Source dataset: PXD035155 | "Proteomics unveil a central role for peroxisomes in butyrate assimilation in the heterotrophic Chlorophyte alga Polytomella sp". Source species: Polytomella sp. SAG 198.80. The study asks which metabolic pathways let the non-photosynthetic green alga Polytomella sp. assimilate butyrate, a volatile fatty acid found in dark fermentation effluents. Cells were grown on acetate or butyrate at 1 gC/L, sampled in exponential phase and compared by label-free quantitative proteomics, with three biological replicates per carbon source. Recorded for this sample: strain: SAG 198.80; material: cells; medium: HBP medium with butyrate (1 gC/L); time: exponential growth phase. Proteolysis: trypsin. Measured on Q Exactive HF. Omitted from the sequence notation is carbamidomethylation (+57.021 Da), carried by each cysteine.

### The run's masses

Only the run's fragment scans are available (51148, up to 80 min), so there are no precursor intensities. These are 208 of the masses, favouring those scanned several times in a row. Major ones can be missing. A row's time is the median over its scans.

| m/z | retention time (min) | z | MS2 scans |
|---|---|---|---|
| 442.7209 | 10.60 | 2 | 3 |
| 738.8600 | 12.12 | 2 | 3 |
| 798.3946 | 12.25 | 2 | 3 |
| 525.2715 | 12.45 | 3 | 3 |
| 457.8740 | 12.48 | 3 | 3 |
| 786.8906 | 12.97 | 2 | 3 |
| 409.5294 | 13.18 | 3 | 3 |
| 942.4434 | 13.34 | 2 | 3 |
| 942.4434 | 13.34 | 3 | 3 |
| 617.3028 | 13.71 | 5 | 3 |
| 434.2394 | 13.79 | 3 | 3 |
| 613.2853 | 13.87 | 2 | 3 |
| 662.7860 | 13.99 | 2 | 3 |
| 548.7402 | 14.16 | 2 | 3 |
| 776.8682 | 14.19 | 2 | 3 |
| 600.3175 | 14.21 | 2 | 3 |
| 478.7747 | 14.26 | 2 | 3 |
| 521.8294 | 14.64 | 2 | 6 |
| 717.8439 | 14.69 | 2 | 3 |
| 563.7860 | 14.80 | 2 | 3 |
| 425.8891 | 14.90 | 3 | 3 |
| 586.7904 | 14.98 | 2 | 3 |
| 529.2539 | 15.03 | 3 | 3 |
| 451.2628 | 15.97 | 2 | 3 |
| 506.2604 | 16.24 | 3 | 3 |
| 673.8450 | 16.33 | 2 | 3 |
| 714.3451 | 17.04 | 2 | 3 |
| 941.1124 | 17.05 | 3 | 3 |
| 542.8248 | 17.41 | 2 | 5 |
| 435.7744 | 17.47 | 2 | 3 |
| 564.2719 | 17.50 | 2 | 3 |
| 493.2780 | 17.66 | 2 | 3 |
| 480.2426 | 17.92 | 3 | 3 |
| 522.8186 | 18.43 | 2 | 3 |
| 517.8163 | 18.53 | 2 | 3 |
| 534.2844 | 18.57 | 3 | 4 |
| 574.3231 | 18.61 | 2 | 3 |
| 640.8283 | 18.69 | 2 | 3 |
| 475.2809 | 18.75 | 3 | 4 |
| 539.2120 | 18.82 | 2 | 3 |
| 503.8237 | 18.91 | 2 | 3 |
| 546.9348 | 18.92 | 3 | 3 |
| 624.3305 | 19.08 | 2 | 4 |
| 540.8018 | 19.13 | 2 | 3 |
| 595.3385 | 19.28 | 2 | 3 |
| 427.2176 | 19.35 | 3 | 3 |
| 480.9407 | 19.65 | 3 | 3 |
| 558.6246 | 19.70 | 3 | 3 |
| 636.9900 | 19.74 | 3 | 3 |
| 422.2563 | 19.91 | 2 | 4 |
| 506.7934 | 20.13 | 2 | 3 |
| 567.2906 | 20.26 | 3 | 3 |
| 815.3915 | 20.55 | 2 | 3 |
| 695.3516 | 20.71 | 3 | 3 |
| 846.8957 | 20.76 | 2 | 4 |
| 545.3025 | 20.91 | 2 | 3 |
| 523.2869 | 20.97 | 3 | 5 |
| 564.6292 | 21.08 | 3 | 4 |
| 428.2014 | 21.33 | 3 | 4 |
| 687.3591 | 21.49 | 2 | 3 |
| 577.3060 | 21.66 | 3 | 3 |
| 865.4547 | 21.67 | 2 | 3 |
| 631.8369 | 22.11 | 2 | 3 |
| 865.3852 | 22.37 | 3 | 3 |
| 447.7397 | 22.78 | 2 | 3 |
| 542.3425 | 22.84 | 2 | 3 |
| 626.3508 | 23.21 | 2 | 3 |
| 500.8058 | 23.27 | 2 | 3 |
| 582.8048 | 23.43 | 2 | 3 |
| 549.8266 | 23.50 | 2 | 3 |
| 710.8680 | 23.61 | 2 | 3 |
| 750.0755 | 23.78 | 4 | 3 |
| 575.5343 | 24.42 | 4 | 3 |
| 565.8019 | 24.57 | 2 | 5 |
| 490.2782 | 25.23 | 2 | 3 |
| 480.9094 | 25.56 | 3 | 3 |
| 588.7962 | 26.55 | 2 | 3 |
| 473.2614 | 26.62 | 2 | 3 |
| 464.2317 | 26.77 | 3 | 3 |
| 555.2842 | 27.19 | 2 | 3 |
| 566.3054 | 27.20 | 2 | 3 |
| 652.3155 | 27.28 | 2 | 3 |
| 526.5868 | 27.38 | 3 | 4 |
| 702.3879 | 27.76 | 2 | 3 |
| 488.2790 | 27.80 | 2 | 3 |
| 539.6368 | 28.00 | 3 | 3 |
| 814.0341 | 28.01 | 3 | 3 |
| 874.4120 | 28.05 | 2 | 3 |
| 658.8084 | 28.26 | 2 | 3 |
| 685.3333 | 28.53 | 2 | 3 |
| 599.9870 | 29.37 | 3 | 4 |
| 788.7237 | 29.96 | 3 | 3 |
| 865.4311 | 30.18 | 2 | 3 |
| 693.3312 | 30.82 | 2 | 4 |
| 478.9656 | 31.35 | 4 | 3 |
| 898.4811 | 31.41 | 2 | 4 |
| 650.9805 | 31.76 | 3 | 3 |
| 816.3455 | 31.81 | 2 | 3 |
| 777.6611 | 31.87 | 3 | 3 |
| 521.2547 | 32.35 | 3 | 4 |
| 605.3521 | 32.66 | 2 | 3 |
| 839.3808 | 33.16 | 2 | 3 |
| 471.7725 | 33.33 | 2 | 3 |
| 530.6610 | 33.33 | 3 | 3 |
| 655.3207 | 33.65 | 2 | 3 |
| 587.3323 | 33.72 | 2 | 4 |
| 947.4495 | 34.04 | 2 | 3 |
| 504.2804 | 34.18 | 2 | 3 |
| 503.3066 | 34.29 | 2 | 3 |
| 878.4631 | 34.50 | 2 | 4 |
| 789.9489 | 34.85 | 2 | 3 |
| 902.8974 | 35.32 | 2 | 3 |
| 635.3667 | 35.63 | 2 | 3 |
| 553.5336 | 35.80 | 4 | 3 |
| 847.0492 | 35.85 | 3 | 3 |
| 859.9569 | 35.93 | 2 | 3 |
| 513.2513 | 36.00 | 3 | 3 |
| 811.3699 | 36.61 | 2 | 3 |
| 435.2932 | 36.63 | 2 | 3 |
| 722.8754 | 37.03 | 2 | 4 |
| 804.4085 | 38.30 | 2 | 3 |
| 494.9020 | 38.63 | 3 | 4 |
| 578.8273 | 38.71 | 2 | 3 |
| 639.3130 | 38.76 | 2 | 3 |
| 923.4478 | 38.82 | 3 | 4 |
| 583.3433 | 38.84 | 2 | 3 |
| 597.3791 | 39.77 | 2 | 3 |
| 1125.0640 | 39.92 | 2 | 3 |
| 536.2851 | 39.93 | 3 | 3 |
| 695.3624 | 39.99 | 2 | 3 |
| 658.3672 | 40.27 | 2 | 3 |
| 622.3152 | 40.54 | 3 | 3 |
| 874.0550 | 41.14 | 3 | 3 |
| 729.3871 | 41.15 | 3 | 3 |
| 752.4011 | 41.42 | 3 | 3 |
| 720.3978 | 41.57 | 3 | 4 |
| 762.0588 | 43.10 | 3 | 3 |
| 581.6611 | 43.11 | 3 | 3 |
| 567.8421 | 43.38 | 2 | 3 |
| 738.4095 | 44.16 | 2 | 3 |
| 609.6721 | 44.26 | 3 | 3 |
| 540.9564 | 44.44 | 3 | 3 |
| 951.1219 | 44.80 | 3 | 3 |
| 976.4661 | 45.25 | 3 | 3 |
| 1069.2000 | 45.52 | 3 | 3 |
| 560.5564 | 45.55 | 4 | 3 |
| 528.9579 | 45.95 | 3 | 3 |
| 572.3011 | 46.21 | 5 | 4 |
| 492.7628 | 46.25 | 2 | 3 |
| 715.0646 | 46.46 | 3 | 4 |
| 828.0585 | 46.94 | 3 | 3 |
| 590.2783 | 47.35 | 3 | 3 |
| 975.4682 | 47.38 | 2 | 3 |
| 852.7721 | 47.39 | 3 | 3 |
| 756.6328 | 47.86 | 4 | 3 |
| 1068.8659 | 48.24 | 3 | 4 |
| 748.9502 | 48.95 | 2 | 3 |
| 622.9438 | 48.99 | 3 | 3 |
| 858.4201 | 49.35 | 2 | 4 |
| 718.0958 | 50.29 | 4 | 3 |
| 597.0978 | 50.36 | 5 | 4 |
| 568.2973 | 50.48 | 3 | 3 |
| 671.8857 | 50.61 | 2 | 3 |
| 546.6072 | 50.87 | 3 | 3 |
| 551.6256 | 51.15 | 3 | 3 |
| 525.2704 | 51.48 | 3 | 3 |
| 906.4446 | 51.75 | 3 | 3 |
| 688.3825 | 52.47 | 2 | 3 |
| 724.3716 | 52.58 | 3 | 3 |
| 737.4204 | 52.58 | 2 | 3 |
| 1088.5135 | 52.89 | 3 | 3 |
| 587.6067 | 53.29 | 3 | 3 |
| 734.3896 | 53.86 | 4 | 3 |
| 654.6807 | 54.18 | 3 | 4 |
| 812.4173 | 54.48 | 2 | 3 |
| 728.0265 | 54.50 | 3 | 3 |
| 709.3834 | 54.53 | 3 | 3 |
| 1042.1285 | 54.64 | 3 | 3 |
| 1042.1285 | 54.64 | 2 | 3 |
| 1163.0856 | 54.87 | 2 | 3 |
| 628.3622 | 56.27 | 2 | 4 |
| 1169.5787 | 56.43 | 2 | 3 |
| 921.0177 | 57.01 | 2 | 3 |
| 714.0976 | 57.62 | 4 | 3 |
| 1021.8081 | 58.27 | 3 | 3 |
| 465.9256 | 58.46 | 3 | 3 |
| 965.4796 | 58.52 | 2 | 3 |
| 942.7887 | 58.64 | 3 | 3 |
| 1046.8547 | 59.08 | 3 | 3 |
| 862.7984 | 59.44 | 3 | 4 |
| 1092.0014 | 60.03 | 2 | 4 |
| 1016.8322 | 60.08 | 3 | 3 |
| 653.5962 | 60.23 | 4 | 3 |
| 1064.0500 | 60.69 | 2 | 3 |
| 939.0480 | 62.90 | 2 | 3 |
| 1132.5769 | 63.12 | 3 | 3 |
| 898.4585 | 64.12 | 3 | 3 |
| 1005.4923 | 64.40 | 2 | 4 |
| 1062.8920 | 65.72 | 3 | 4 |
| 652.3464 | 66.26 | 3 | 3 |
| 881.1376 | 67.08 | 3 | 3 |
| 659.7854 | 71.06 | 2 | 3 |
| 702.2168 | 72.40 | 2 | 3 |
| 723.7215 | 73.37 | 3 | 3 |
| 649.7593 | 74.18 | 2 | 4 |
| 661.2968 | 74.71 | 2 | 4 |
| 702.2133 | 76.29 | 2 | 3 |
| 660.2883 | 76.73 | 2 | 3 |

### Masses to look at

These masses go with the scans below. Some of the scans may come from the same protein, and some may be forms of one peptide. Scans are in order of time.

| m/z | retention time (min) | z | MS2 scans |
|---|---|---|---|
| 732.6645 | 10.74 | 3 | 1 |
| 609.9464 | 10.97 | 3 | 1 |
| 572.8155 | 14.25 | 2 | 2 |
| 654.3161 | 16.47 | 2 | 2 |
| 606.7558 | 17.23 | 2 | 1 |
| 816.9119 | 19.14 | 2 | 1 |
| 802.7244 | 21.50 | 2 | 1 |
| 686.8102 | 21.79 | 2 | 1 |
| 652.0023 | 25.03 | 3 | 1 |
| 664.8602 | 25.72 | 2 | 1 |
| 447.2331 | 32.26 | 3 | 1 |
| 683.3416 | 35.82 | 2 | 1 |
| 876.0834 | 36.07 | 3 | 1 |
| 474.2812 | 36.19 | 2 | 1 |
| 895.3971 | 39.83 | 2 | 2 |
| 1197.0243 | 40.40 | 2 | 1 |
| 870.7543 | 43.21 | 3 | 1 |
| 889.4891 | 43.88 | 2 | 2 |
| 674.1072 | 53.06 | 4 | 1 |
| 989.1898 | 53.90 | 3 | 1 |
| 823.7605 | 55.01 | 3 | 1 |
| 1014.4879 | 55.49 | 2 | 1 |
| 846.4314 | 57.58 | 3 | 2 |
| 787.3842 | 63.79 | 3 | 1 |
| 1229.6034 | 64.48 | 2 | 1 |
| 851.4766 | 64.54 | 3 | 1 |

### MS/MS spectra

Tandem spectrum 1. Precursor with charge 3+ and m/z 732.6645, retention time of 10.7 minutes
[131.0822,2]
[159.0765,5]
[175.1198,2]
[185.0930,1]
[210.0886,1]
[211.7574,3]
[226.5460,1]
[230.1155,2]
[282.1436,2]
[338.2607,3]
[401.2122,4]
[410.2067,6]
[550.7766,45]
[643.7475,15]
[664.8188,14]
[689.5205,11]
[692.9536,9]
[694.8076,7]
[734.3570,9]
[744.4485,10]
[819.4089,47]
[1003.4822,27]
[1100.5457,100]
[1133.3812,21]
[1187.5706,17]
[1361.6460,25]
Top candidate: SAASSSSDAASSSPPSPPSHPER
Estimated probability: 0.90
Protein: Sel1 repeat-containing protein (PPAR00522_LOCUS374, A0A7S0UNX4, Polytomella parva)
Peak identities: a2 at 131.0822; b2 at 159.0765; y1 at 175.1198; int. SP at 185.0930; b3 at 230.1155; int. SPP at 282.1436; y3 at 401.2122; y7 2+ at 410.2067; y10 2+ at 550.7766; y7 at 819.4089; y9 at 1003.4822; y10 at 1100.5457; y11 at 1187.5706; y13 at 1361.6460

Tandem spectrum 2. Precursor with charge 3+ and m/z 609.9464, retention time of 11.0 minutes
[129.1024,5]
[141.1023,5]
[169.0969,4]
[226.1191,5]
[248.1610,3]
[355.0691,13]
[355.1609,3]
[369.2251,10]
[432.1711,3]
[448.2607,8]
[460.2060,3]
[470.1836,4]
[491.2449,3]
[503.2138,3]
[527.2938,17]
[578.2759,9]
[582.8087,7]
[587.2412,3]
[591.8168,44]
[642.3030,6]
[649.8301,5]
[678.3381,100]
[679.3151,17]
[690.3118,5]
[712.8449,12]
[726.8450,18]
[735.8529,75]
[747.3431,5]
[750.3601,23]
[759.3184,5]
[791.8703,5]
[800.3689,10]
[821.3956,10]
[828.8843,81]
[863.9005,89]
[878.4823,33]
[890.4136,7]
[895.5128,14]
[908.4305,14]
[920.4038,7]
Top candidate: MDDKTVTESAATSNETK
Estimated probability: 0.90
Protein: Endoplasmic reticulum transmembrane protein (PPAR00522_LOCUS20435, A0A7S0YPA9, Polytomella parva)
Peak identities: y1-H2O at 129.1024; y2 at 248.1610; y4 at 491.2449; y5 at 578.2759; b6 at 690.3118; y7 at 750.3601; y8 at 821.3956; y9-H2O at 890.4136; y9 at 908.4305; b8 at 920.4038

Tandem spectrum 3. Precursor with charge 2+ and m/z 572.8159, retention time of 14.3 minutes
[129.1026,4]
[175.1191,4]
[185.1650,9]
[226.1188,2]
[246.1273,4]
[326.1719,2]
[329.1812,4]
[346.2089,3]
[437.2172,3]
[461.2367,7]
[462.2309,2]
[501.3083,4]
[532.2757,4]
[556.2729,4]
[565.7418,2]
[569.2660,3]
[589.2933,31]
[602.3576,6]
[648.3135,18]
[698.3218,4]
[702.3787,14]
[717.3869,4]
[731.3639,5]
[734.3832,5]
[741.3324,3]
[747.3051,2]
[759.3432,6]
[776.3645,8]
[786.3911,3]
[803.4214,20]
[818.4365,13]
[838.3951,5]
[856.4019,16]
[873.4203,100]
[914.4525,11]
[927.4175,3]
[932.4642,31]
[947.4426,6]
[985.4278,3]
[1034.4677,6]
Top candidate: VLETLGADQAK
Estimated probability: 0.99
Protein: Clp R domain-containing protein (PPAR00522_LOCUS14104, A0A7S0V3A7, Polytomella parva)
Peak identities: y1-H2O at 129.1026; a2 at 185.1650; y3-NH3 at 329.1812; y3 at 346.2089; y4 at 461.2367; y5 at 532.2757; y6 at 589.2933; y7 at 702.3787; y8-NH3 at 786.3911; y8 at 803.4214; y9-H2O at 914.4525; y9 at 932.4642

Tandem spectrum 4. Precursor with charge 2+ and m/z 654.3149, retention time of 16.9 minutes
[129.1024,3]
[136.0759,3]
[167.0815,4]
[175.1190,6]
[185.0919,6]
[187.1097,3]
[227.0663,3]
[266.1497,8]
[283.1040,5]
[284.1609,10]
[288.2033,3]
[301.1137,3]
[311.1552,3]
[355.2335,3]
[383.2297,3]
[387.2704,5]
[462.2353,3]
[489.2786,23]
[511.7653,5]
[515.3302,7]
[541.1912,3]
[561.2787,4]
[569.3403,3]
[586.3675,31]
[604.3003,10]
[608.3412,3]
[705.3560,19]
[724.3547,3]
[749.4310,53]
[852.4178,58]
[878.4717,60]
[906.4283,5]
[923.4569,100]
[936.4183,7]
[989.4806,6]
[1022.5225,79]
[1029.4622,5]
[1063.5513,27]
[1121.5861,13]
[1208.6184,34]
Top candidate: EDGQEYAQVIR
Estimated probability: 0.99
Protein: Eukaryotic translation initiation factor 4C (PPAR00522_LOCUS16786, A0A7S0YR93, Polytomella parva)
Peak identities: immonium Y at 136.0759; y1 at 175.1190; b2-H2O at 227.0663; y2 at 288.2033; int. DGQ at 301.1137; y3 at 387.2704; int. YAQV at 462.2353; y4 at 515.3302; b5-H2O at 541.1912; y5-NH3 at 569.3403; y5 at 586.3675; y6 at 749.4310; y7 at 878.4717; y9 at 1063.5513

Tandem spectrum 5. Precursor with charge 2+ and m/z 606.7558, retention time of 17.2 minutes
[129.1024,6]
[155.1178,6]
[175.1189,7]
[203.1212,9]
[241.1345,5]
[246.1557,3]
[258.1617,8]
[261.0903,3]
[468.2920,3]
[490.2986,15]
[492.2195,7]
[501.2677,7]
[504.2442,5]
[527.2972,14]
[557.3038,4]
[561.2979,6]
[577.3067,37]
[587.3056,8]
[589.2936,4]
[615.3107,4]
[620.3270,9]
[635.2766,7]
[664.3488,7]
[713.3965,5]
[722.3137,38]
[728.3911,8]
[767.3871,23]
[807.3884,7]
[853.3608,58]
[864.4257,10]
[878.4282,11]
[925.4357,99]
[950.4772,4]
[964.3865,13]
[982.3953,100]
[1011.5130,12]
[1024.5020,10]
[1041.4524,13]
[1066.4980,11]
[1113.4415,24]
Top candidate: VMEMSMEEAR
Estimated probability: 0.99
Protein: Clp R domain-containing protein (PPAR00522_LOCUS14104, A0A7S0V3A7, Polytomella parva)
Peak identities: y1 at 175.1189; a2 at 203.1212; y2 at 246.1557; int. ME at 261.0903; y4 at 504.2442; y5 at 635.2766; y6 at 722.3137; y7 at 853.3608; y8-H2O at 964.3865; y8 at 982.3953; y9 at 1113.4415

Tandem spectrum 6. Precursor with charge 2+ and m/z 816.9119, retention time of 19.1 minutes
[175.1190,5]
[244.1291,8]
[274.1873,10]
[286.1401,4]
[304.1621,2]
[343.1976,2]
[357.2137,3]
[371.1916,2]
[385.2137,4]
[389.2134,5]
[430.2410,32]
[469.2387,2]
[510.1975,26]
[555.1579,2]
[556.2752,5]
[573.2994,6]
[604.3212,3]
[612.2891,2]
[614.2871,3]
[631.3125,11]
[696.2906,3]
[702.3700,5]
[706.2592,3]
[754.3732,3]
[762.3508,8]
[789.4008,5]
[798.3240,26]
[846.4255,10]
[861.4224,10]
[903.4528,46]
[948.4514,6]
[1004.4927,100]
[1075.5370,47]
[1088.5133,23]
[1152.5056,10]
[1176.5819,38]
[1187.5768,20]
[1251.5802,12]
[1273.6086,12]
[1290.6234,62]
Top candidate: SGVVNTATGGSVVDDVR
Estimated probability: 0.99
Protein: procollagen-proline 4-dioxygenase (PPAR00522_LOCUS12793, A0A7S0YFG9, Polytomella parva)
Peak identities: y1 at 175.1190; b3 at 244.1291; y2 at 274.1873; b4 at 343.1976; y3 at 389.2134; b7-NH3 at 612.2891; y6 at 702.3700; y7 at 789.4008; y8 at 846.4255; y9 at 903.4528; y10 at 1004.4927; y11 at 1075.5370; y12 at 1176.5819; y13-NH3 at 1273.6086; y13 at 1290.6234

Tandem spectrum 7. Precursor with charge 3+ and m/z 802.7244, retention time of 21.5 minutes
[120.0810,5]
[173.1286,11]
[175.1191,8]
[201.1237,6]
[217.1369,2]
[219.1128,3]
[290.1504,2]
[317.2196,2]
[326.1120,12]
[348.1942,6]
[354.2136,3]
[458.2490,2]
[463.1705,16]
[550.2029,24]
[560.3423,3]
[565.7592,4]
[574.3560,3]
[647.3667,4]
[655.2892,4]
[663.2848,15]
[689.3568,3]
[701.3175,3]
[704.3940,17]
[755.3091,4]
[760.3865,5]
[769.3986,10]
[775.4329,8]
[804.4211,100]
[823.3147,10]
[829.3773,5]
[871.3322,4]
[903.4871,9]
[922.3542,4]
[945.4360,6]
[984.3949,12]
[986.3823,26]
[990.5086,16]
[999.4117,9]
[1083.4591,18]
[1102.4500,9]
Top candidate: MIGESQEAVGAGASGASGAAGSGSVLGK
Estimated probability: 0.90
Protein: Clp R domain-containing protein (PPAR00522_LOCUS14104, A0A7S0V3A7, Polytomella parva)
Peak identities: a2 at 217.1369; y3 at 317.2196; y6 at 560.3423; y7 at 647.3667; y8 at 704.3940; y9 at 775.4329; y11 at 903.4871; b9 at 945.4360; y12 at 990.5086

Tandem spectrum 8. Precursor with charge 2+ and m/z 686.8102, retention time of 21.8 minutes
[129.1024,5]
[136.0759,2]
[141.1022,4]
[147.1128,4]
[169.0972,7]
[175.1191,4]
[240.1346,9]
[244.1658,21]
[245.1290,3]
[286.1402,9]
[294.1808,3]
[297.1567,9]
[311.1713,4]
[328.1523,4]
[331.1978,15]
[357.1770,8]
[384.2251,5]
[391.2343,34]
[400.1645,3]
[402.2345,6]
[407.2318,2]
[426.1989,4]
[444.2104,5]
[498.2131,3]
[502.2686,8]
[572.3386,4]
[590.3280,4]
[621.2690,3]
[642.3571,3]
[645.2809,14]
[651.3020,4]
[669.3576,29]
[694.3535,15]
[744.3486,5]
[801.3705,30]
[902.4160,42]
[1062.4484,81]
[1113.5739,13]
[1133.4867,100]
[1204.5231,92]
Top candidate: APAACTGVFCYR
Estimated probability: 0.99
Protein: Amidase domain-containing protein (PPAR00522_LOCUS8969, A0A7S0V2N9, Polytomella parva)
Peak identities: immonium Y at 136.0759; a2 at 141.1022; b2 at 169.0972; y1 at 175.1191; b3 at 240.1346; b4 at 311.1713; int. PAAC at 400.1645; y3 at 498.2131; y4 at 645.2809; y5 at 744.3486; y6 at 801.3705; y7 at 902.4160; y8 at 1062.4484; y9 at 1133.4867; y10 at 1204.5231

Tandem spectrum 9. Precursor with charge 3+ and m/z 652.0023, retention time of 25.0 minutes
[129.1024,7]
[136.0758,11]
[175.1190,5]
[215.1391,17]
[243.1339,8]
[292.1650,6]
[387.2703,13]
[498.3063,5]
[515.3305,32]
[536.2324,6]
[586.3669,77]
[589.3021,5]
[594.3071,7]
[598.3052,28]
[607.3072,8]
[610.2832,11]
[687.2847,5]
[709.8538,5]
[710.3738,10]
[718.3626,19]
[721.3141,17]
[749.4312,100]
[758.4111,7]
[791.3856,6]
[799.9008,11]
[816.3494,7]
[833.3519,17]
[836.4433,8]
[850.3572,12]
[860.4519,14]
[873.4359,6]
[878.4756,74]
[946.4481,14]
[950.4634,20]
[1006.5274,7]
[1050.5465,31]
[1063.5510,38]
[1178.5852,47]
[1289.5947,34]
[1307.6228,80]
Compared with scan 4, this peptide measures about 646.37 Da heavier. Shared peaks include that scan's y1, y3, y4, y5, y6, y7 and y9.
Top candidate: ELIYKEDGQEYAQVIR
Estimated probability: 0.99
Protein: Eukaryotic translation initiation factor 4C (PPAR00522_LOCUS16786, A0A7S0YR93, Polytomella parva)
Peak identities: immonium Y at 136.0758; y1 at 175.1190; a2 at 215.1391; b2 at 243.1339; int. YK at 292.1650; y3 at 387.2703; y4-NH3 at 498.3063; y4 at 515.3305; int. YKED at 536.2324; y5 at 586.3669; y12-NH3 2+ at 709.8538; y12 2+ at 718.3626; y6 at 749.4312; b6-H2O at 758.4111; y13-NH3 2+ at 791.3856; y13 2+ at 799.9008; b7-H2O at 873.4359; y7 at 878.4756; y8 at 1006.5274; y9 at 1063.5510; y10 at 1178.5852; y11 at 1307.6228

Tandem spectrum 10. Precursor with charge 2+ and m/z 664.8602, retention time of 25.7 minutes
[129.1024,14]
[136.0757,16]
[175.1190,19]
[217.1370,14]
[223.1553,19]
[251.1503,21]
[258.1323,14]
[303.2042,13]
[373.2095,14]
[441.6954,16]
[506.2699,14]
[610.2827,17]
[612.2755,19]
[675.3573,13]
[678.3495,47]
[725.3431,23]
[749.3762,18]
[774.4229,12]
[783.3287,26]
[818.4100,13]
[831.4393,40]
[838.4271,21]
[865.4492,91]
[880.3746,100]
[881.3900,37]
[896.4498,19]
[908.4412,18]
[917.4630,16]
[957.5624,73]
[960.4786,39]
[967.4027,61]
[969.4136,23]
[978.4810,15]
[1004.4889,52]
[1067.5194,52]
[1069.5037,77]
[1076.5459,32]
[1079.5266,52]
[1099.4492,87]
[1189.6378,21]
Top candidate: HLVLDAPTFADK at M+2
Estimated probability: 0.55
Protein: Amidase domain-containing protein (PPAR00522_LOCUS8969, A0A7S0V2N9, Polytomella parva), if the peptide is right
Peak identities: y1-H2O at 129.1024; a2 at 223.1553; b2 at 251.1503; y6 at 678.3495; y7 at 749.3762; y9-NH3 at 960.4786; y10 at 1076.5459; y11 at 1189.6378

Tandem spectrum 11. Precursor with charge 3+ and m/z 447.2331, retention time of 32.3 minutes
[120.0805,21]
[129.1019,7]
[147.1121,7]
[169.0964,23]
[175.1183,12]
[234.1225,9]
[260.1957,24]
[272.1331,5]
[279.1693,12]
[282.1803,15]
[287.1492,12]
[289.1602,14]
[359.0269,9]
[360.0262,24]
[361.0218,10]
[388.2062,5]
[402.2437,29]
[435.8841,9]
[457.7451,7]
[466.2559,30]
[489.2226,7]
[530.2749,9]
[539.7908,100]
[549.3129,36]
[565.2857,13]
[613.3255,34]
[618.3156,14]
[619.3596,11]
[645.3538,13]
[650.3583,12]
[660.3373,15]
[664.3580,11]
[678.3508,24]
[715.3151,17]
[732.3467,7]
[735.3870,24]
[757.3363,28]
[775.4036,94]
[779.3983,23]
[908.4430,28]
Top candidate: NFFRPEFLNR
Estimated probability: 0.99
Protein: Clp R domain-containing protein (PPAR00522_LOCUS14104, A0A7S0V3A7, Polytomella parva)
Peak identities: immonium F at 120.0805; y1 at 175.1183; a2 at 234.1225; y2-NH3 at 272.1331; y2 at 289.1602; y6 2+ at 388.2062; y3 at 402.2437; y7-NH3 2+ at 457.7451; y7 2+ at 466.2559; y8 2+ at 539.7908; y4 at 549.3129; b4 at 565.2857; y9 2+ at 613.3255; y5-H2O at 660.3373; y5 at 678.3508; y6 at 775.4036

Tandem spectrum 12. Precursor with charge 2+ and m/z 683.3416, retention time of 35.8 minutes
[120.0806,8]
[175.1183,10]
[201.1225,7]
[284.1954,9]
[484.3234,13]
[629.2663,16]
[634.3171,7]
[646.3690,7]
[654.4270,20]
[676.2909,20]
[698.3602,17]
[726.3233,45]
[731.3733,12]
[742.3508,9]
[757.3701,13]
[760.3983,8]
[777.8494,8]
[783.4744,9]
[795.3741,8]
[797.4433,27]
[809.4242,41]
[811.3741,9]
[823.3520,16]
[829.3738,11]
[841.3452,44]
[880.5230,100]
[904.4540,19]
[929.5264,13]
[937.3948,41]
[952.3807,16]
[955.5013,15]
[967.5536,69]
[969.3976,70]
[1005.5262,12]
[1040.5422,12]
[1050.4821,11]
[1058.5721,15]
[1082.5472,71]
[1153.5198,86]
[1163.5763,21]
Top candidate: VLAIQDMGFSER
Estimated probability: 0.99
Protein: Ubiquitinyl hydrolase 1 (PPAR00522_LOCUS19978, A0A7S0VGW1, Polytomella parva)
Peak identities: immonium F at 120.0806; y1 at 175.1183; b3 at 284.1954; y6 at 726.3233; y7 at 841.3452; y8-NH3 at 952.3807; y8 at 969.3976; y10 at 1153.5198
Likely co-fragmented peptide: VALDSPEGLPLVR (2+, m/z 683.39): y4 at 484.3234; y6 at 654.4270; y8 at 880.5230; y9 at 967.5536

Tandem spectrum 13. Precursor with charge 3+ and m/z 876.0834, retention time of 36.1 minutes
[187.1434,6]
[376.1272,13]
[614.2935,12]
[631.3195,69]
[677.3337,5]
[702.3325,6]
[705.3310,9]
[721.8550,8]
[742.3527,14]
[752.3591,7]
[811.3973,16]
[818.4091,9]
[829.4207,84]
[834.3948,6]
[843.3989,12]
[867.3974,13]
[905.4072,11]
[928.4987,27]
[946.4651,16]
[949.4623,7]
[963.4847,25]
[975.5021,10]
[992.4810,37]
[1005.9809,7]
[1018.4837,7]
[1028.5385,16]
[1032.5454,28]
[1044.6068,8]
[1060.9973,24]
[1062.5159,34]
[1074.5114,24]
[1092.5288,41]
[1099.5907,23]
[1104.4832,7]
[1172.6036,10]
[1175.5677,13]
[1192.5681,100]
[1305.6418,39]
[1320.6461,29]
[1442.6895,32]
Top candidate: NNM[Oxidation]LQLYYQHIEAYPTPCNLK
Estimated probability: 0.90
Protein: Cytochrome b (cob, Q8LYW3, Polytomella parva)
Peak identities: b3 at 376.1272; y5-NH3 at 614.2935; y5 at 631.3195; y12 2+ at 721.8550; y7 at 829.4207; y8 at 992.4810; y17-NH3 2+ at 1060.9973; y10 at 1192.5681; y11 at 1305.6418; y12 at 1442.6895

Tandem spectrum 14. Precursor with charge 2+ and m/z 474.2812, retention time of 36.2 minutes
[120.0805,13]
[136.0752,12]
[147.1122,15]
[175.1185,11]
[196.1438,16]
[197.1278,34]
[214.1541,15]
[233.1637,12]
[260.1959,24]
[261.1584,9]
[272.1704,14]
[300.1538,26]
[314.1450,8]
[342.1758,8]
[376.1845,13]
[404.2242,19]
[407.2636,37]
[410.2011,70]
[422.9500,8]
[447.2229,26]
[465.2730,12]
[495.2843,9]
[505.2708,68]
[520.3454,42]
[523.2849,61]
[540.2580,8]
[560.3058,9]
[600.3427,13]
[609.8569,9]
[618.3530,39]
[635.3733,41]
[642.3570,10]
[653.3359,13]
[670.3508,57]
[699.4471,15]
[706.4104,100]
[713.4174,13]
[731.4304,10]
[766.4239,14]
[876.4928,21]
Top candidate: QIADIFLK
Estimated probability: 0.99
Protein: Clp R domain-containing protein (PPAR00522_LOCUS14104, A0A7S0V3A7, Polytomella parva)
Peak identities: immonium F at 120.0805; y1 at 147.1122; a2 at 214.1541; int. IF-CO at 233.1637; y2 at 260.1959; int. IF at 261.1584; int. IAD at 300.1538; int. DIF at 376.1845; y3 at 407.2636; b4-H2O at 410.2011; int. ADIF at 447.2229; precursor-H2O 2+ at 465.2730; y4 at 520.3454; b5-H2O at 523.2849; y5-NH3 at 618.3530; y5 at 635.3733; b6-H2O at 670.3508; y6 at 706.4104

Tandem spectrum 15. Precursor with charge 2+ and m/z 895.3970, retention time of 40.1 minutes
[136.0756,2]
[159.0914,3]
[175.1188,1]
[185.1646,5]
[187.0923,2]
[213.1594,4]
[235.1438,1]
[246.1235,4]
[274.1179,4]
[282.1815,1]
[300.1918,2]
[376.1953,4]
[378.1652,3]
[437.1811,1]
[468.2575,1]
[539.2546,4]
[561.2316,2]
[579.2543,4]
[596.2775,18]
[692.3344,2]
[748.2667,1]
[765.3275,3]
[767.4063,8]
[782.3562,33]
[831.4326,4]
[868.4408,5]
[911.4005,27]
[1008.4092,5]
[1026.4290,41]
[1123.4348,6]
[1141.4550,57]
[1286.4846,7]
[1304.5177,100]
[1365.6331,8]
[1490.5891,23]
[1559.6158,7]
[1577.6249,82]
Top candidate: LVSWYDNEWGYSNR at M+1
Estimated probability: 0.90
Protein: Glyceraldehyde-3-phosphate dehydrogenase (PPAR00522_LOCUS9514, A0A7S0V1G1, Polytomella parva)
Peak identities: immonium Y at 136.0756; immonium W at 159.0914; y1 at 175.1188; a2 at 185.1646; b2 at 213.1594; b3-H2O at 282.1815; b3 at 300.1918; y3 at 376.1953; int. SWY at 437.1811; b4-H2O at 468.2575; y4 at 539.2546; y5-NH3 at 579.2543; y5 at 596.2775; y6-NH3 at 765.3275; y6 at 782.3562; y7 at 911.4005; y8-NH3 at 1008.4092; y9-NH3 at 1123.4348; y12-NH3 at 1559.6158

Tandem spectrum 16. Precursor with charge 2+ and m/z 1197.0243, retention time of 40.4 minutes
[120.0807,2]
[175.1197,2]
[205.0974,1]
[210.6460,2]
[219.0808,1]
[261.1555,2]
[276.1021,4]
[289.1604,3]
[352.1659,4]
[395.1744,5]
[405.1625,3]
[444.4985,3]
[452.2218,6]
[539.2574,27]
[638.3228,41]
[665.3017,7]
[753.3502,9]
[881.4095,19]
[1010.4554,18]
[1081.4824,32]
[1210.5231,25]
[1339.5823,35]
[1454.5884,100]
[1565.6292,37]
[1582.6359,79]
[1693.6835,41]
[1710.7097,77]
Top candidate: SMGFFLQQDEEAEQDVSYNR
Estimated probability: 0.99
Protein: Clp R domain-containing protein (PPAR00522_LOCUS14104, A0A7S0V3A7, Polytomella parva)
Peak identities: immonium F at 120.0807; y1 at 175.1197; int. GF at 205.0974; b2 at 219.0808; b3 at 276.1021; y2 at 289.1604; int. GFF at 352.1659; b4-H2O at 405.1625; y3 at 452.2218; y4 at 539.2574; y5 at 638.3228; b6-H2O at 665.3017; y6 at 753.3502; y7 at 881.4095; y8 at 1010.4554; y9 at 1081.4824; y10 at 1210.5231; y11 at 1339.5823; y12 at 1454.5884; y13-NH3 at 1565.6292; y13 at 1582.6359; y14-NH3 at 1693.6835; y14 at 1710.7097

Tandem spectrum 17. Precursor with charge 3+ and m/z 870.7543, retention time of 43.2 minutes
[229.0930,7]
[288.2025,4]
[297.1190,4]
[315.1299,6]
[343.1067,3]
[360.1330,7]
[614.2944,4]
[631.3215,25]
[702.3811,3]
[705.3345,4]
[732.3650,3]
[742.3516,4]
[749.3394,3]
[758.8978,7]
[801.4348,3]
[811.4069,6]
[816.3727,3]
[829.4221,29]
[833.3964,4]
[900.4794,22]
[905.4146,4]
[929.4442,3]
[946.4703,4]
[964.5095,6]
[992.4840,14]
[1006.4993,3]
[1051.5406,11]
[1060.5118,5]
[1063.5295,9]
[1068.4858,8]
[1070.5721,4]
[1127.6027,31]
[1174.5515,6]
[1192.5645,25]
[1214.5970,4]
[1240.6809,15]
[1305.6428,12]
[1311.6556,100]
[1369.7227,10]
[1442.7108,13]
Compared with scan 13, this peptide measures about 15.99 Da lighter. The peaks in common include that scan's y5, y7, y8, y10, y11 and y12. Moved by the same mass: that scan's b3 to 360.1330.
Top candidate: NNMLQLYYQHIEAYPTPCNLK
Estimated probability: 0.99
Protein: Cytochrome b (cob, Q8LYW3, Polytomella parva)
Peak identities: b2 at 229.0930; b3-NH3 at 343.1067; b3 at 360.1330; y5-NH3 at 614.2944; y5 at 631.3215; y6 at 732.3650; y7-H2O at 811.4069; y7 at 829.4221; y8 at 992.4840; y17-H2O 2+ at 1060.5118; y9 at 1063.5295; y10-H2O at 1174.5515; y10 at 1192.5645; y11 at 1305.6428; y12 at 1442.7108

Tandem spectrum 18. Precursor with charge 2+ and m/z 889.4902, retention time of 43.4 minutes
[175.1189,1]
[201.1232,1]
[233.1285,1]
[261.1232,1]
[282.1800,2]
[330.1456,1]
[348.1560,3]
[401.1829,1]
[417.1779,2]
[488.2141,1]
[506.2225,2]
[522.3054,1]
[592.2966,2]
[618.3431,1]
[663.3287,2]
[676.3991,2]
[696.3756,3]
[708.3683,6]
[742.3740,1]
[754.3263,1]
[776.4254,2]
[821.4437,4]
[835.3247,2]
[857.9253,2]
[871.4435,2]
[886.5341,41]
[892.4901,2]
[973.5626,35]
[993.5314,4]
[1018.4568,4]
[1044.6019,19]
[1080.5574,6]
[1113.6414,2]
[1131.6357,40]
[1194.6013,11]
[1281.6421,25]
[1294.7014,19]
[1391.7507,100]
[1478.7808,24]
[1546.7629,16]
Top candidate: LSVSPYSASPITTVLSR
Estimated probability: 0.99
Protein: Amidase domain-containing protein (PPAR00522_LOCUS8969, A0A7S0V2N9, Polytomella parva)
Peak identities: y1 at 175.1189; b2 at 201.1232; int. PY-CO at 233.1285; int. PY at 261.1232; b3-H2O at 282.1800; int. SPY-H2O at 330.1456; int. SPY at 348.1560; int. PYSAS at 506.2225; y6 at 676.3991; y13 2+ at 696.3756; y8 at 886.5341; y9 at 973.5626; y10 at 1044.6019; y11 at 1131.6357; y12 at 1294.7014; y13 at 1391.7507; y14 at 1478.7808

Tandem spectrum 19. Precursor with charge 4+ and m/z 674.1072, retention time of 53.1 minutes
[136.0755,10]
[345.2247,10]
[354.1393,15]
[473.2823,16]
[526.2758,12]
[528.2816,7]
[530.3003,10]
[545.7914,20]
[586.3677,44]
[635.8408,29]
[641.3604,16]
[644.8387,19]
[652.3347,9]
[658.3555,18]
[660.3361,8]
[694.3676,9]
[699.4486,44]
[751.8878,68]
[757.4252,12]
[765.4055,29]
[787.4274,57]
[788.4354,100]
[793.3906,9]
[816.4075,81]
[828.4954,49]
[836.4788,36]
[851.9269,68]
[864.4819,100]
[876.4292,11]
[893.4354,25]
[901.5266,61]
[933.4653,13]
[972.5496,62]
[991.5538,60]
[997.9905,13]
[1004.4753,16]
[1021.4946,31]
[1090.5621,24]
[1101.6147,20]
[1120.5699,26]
Top candidate: RFQPVHVPEPTVDEAYEILQGLR
Estimated probability: 0.99
Protein: Clp R domain-containing protein (PPAR00522_LOCUS14104, A0A7S0V3A7, Polytomella parva)
Peak identities: immonium Y at 136.0755; y3 at 345.2247; y4 at 473.2823; b9 2+ at 545.7914; y5 at 586.3677; b11-H2O 2+ at 635.8408; b11 2+ at 644.8387; b12 2+ at 694.3676; y6 at 699.4486; b13 2+ at 751.8878; b6 at 765.4055; b14 2+ at 816.4075; y7 at 828.4954; b15 2+ at 851.9269; b7 at 864.4819; b16 2+ at 933.4653; y8 at 991.5538; b17 2+ at 997.9905; b9 at 1090.5621

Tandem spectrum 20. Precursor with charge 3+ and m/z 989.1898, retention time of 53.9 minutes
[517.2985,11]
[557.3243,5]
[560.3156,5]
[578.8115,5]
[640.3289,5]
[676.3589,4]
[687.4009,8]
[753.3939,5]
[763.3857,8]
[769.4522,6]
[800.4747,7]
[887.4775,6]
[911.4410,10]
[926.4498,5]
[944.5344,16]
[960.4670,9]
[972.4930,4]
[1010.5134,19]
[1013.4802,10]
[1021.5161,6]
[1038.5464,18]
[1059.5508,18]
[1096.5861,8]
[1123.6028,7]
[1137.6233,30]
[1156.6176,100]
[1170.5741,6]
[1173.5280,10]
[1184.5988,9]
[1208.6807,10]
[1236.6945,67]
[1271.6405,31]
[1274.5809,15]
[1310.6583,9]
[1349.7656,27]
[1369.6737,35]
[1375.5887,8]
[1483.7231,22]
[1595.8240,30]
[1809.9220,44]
Top candidate: ILTGDIRPGDVVIMDVDPDGSIAVLAGEK
Estimated probability: 0.90
Protein: Clp R domain-containing protein (PPAR00522_LOCUS14104, A0A7S0V3A7, Polytomella parva)
Peak identities: y5 at 517.2985; b11-H2O 2+ at 560.3156; y12 2+ at 578.8115; y7 at 687.4009; b7 at 769.4522; y8 at 800.4747; y10 at 944.5344; y20-NH3 2+ at 1013.4802; b10-NH3 at 1021.5161; b10 at 1038.5464; y11 at 1059.5508; b11 at 1137.6233; y12 at 1156.6176; b12 at 1236.6945; y13 at 1271.6405; y26-H2O 2+ at 1310.6583; b13 at 1349.7656; b15 at 1595.8240; b17 at 1809.9220

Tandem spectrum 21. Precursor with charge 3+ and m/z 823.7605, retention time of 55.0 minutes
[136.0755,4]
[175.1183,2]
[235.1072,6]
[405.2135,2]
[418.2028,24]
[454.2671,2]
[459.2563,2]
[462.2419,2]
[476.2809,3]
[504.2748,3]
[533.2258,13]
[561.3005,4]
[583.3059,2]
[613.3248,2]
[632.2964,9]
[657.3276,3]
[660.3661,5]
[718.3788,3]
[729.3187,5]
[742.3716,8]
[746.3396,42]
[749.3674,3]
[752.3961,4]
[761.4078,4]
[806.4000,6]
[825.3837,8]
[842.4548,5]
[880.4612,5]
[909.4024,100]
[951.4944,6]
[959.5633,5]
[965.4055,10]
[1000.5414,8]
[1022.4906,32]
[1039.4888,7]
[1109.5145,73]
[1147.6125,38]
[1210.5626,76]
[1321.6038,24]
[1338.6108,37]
Top candidate: no confident match

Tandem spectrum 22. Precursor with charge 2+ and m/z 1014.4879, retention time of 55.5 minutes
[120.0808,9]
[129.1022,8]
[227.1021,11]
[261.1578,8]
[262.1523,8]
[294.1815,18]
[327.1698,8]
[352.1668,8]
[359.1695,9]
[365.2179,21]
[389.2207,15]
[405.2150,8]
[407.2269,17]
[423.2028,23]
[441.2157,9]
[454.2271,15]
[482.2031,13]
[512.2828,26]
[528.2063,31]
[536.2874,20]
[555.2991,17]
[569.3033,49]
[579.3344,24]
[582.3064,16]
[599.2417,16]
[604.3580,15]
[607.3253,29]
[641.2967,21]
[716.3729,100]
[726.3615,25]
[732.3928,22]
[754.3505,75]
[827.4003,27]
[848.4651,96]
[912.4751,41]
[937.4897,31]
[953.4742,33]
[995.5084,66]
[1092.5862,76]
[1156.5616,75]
Top candidate: none found

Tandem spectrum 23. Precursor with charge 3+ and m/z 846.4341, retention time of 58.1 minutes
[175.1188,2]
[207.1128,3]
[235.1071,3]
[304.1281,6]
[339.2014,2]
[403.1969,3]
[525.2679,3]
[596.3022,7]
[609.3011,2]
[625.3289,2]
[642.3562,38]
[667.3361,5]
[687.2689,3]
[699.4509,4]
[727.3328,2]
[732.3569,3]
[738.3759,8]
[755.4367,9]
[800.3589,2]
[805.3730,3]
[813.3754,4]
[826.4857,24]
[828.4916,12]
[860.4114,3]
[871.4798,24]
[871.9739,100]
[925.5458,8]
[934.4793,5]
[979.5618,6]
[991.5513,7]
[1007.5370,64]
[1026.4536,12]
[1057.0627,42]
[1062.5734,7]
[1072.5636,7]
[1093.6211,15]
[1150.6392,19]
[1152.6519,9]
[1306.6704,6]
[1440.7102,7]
Compared with scan 19, the neutral mass is about 156.12 Da lighter. Recurring here: scan 19's y6, y7 and y8.
Top candidate: FQPVHVPEPTVDEAYEILQGLR
Estimated probability: 0.90
Protein: Clp R domain-containing protein (PPAR00522_LOCUS14104, A0A7S0V3A7, Polytomella parva)
Peak identities: y1 at 175.1188; y6 at 699.4509; b13 2+ at 738.3759; y7 at 828.4916; b8 at 934.4793; y8 at 991.5513; y9 at 1062.5734; y11 at 1306.6704

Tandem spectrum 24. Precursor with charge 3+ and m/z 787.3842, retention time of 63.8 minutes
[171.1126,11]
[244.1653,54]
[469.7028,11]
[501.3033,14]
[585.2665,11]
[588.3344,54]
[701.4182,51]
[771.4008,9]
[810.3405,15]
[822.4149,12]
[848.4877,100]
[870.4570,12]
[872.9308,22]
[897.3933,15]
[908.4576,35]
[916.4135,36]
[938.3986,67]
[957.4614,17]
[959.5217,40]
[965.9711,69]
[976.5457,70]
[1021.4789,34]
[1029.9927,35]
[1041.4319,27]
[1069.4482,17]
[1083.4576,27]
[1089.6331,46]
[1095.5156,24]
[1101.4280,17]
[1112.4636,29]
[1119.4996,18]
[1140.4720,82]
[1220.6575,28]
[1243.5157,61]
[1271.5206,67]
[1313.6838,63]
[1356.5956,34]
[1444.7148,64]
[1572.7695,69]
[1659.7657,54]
Top candidate: unknown

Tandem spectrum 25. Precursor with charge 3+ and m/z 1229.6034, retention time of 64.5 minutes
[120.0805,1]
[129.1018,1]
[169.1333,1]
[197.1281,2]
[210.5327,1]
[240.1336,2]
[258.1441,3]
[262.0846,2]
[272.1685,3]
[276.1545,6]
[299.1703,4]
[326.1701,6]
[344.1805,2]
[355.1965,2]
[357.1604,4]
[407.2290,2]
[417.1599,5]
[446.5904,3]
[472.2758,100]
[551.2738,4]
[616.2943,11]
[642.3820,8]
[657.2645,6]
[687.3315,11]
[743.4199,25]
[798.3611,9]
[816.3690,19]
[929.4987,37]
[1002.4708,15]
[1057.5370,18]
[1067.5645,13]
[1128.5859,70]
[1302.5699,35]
Top candidate: EASKAEAESVEGGGPCVTEADIASIVAQWTGIPVEK at M+1
Estimated probability: 0.90
Protein: Clp R domain-containing protein (PPAR00522_LOCUS14104, A0A7S0V3A7, Polytomella parva)
Peak identities: y1-H2O at 129.1018; int. PV-CO at 169.1333; int. PV at 197.1281; y2-H2O at 258.1441; y2 at 276.1545; int. VAQ at 299.1703; int. PVE at 326.1701; int. PCV at 357.1604; int. EAES at 417.1599; y4 at 472.2758; b6 at 616.2943; y6 at 642.3820; b7 at 687.3315; y7 at 743.4199; b8-H2O at 798.3611; b8 at 816.3690; y8 at 929.4987; b10 at 1002.4708; y10 at 1128.5859; b14 at 1302.5699

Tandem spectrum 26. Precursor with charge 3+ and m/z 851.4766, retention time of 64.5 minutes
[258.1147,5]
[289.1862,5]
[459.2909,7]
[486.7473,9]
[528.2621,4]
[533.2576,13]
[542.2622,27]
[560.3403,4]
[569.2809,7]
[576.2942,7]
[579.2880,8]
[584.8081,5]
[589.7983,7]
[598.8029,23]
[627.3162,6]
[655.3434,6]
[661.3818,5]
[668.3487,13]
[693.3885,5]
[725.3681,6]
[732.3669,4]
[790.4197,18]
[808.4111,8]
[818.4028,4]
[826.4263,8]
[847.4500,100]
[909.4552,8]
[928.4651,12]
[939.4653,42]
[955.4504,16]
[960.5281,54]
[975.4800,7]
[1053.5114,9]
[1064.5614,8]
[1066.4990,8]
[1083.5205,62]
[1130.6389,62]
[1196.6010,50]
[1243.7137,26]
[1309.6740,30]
Top candidate: LGHNFVGTEQLLLGLIGETTGIAAK
Estimated probability: 0.99
Protein: Clp R domain-containing protein (PPAR00522_LOCUS14104, A0A7S0V3A7, Polytomella parva)
Peak identities: y3 at 289.1862; y5 at 459.2909; b10-H2O 2+ at 533.2576; b10 2+ at 542.2622; y6 at 560.3403; b5 at 569.2809; b11-H2O 2+ at 589.7983; b11 2+ at 598.8029; b12 2+ at 655.3434; y7 at 661.3818; b6 at 668.3487; b7 at 725.3681; y8 at 790.4197; b8-H2O at 808.4111; b8 at 826.4263; y9 at 847.4500; b9 at 955.4504; y10 at 960.5281; b10-NH3 at 1066.4990; b10 at 1083.5205; y12 at 1130.6389; b11 at 1196.6010; y13 at 1243.7137; b12 at 1309.6740

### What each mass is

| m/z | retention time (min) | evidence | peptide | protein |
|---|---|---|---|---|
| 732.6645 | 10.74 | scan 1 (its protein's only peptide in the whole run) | SAASSSSDAASSSPPSPPSHPER | Sel1 repeat-containing protein (A0A7S0UNX4) (rests on one peptide) |
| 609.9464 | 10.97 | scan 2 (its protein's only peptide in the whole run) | MDDKTVTESAATSNETK | Endoplasmic reticulum transmembrane protein (A0A7S0YPA9) (rests on one peptide) |
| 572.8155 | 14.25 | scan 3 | VLETLGADQAK | Clp R domain-containing protein (A0A7S0V3A7) |
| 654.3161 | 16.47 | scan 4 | EDGQEYAQVIR | Eukaryotic translation initiation factor 4C (A0A7S0YR93) |
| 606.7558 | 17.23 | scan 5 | VMEMSMEEAR | Clp R domain-containing protein (A0A7S0V3A7) |
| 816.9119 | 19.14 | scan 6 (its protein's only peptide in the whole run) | SGVVNTATGGSVVDDVR | procollagen-proline 4-dioxygenase (A0A7S0YFG9) (rests on one peptide) |
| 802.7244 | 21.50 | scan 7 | MIGESQEAVGAGASGASGAAGSGSVLGK | Clp R domain-containing protein (A0A7S0V3A7) |
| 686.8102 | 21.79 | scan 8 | APAACTGVFCYR | Amidase domain-containing protein (A0A7S0V2N9) |
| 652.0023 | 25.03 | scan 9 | ELIYKEDGQEYAQVIR | Eukaryotic translation initiation factor 4C (A0A7S0YR93) |
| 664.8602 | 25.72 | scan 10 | HLVLDAPTFADK at M+2 (uncertain) | Amidase domain-containing protein (A0A7S0V2N9), if the peptide is right |
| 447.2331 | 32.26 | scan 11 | NFFRPEFLNR | Clp R domain-containing protein (A0A7S0V3A7) |
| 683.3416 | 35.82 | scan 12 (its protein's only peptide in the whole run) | VLAIQDMGFSER | Ubiquitinyl hydrolase 1 (A0A7S0VGW1) (rests on one peptide) |
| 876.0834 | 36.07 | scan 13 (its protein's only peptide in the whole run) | NNM[Oxidation]LQLYYQHIEAYPTPCNLK | cob (rests on one peptide) |
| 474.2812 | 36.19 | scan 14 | QIADIFLK | Clp R domain-containing protein (A0A7S0V3A7) |
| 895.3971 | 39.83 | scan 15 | LVSWYDNEWGYSNR at M+1 | Glyceraldehyde-3-phosphate dehydrogenase (A0A7S0V1G1) |
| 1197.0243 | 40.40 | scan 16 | SMGFFLQQDEEAEQDVSYNR | Clp R domain-containing protein (A0A7S0V3A7) |
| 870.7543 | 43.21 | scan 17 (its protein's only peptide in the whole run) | NNMLQLYYQHIEAYPTPCNLK | cob (rests on one peptide) |
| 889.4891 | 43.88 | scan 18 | LSVSPYSASPITTVLSR | Amidase domain-containing protein (A0A7S0V2N9) |
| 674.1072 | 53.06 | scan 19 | RFQPVHVPEPTVDEAYEILQGLR | Clp R domain-containing protein (A0A7S0V3A7) |
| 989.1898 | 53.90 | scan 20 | ILTGDIRPGDVVIMDVDPDGSIAVLAGEK | Clp R domain-containing protein (A0A7S0V3A7) |
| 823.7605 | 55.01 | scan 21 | unassigned | - |
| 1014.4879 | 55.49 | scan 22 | unassigned | - |
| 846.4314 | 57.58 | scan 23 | FQPVHVPEPTVDEAYEILQGLR | Clp R domain-containing protein (A0A7S0V3A7) |
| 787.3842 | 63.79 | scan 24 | unassigned | - |
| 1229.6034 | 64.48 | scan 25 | EASKAEAESVEGGGPCVTEADIASIVAQWTGIPVEK at M+1 | Clp R domain-containing protein (A0A7S0V3A7) |
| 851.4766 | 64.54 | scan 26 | LGHNFVGTEQLLLGLIGETTGIAAK | Clp R domain-containing protein (A0A7S0V3A7) |

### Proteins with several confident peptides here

- Scans 3, 5, 7, 11, 14, 16, 19, 20, 23, 25 and 26: 11 peptides of Clp R domain-containing protein (PPAR00522_LOCUS14104, A0A7S0V3A7, Polytomella parva). These scans cover residues 50-74, 114-123, 150-160, 168-195, 369-391, 498-533, 714-733, 744-753, 770-777 and 830-858 of its 872 residues.
- Scans 4 and 9: 2 peptides of Eukaryotic translation initiation factor 4C (PPAR00522_LOCUS16786, A0A7S0YR93, Polytomella parva). These scans cover residues 25-40 of its 141 residues.
- Scans 8 and 18: 2 peptides of Amidase domain-containing protein (PPAR00522_LOCUS8969, A0A7S0V2N9, Polytomella parva). These scans cover residues 249-265 and 327-338 of its 346 residues. Scan 10 may belong here too.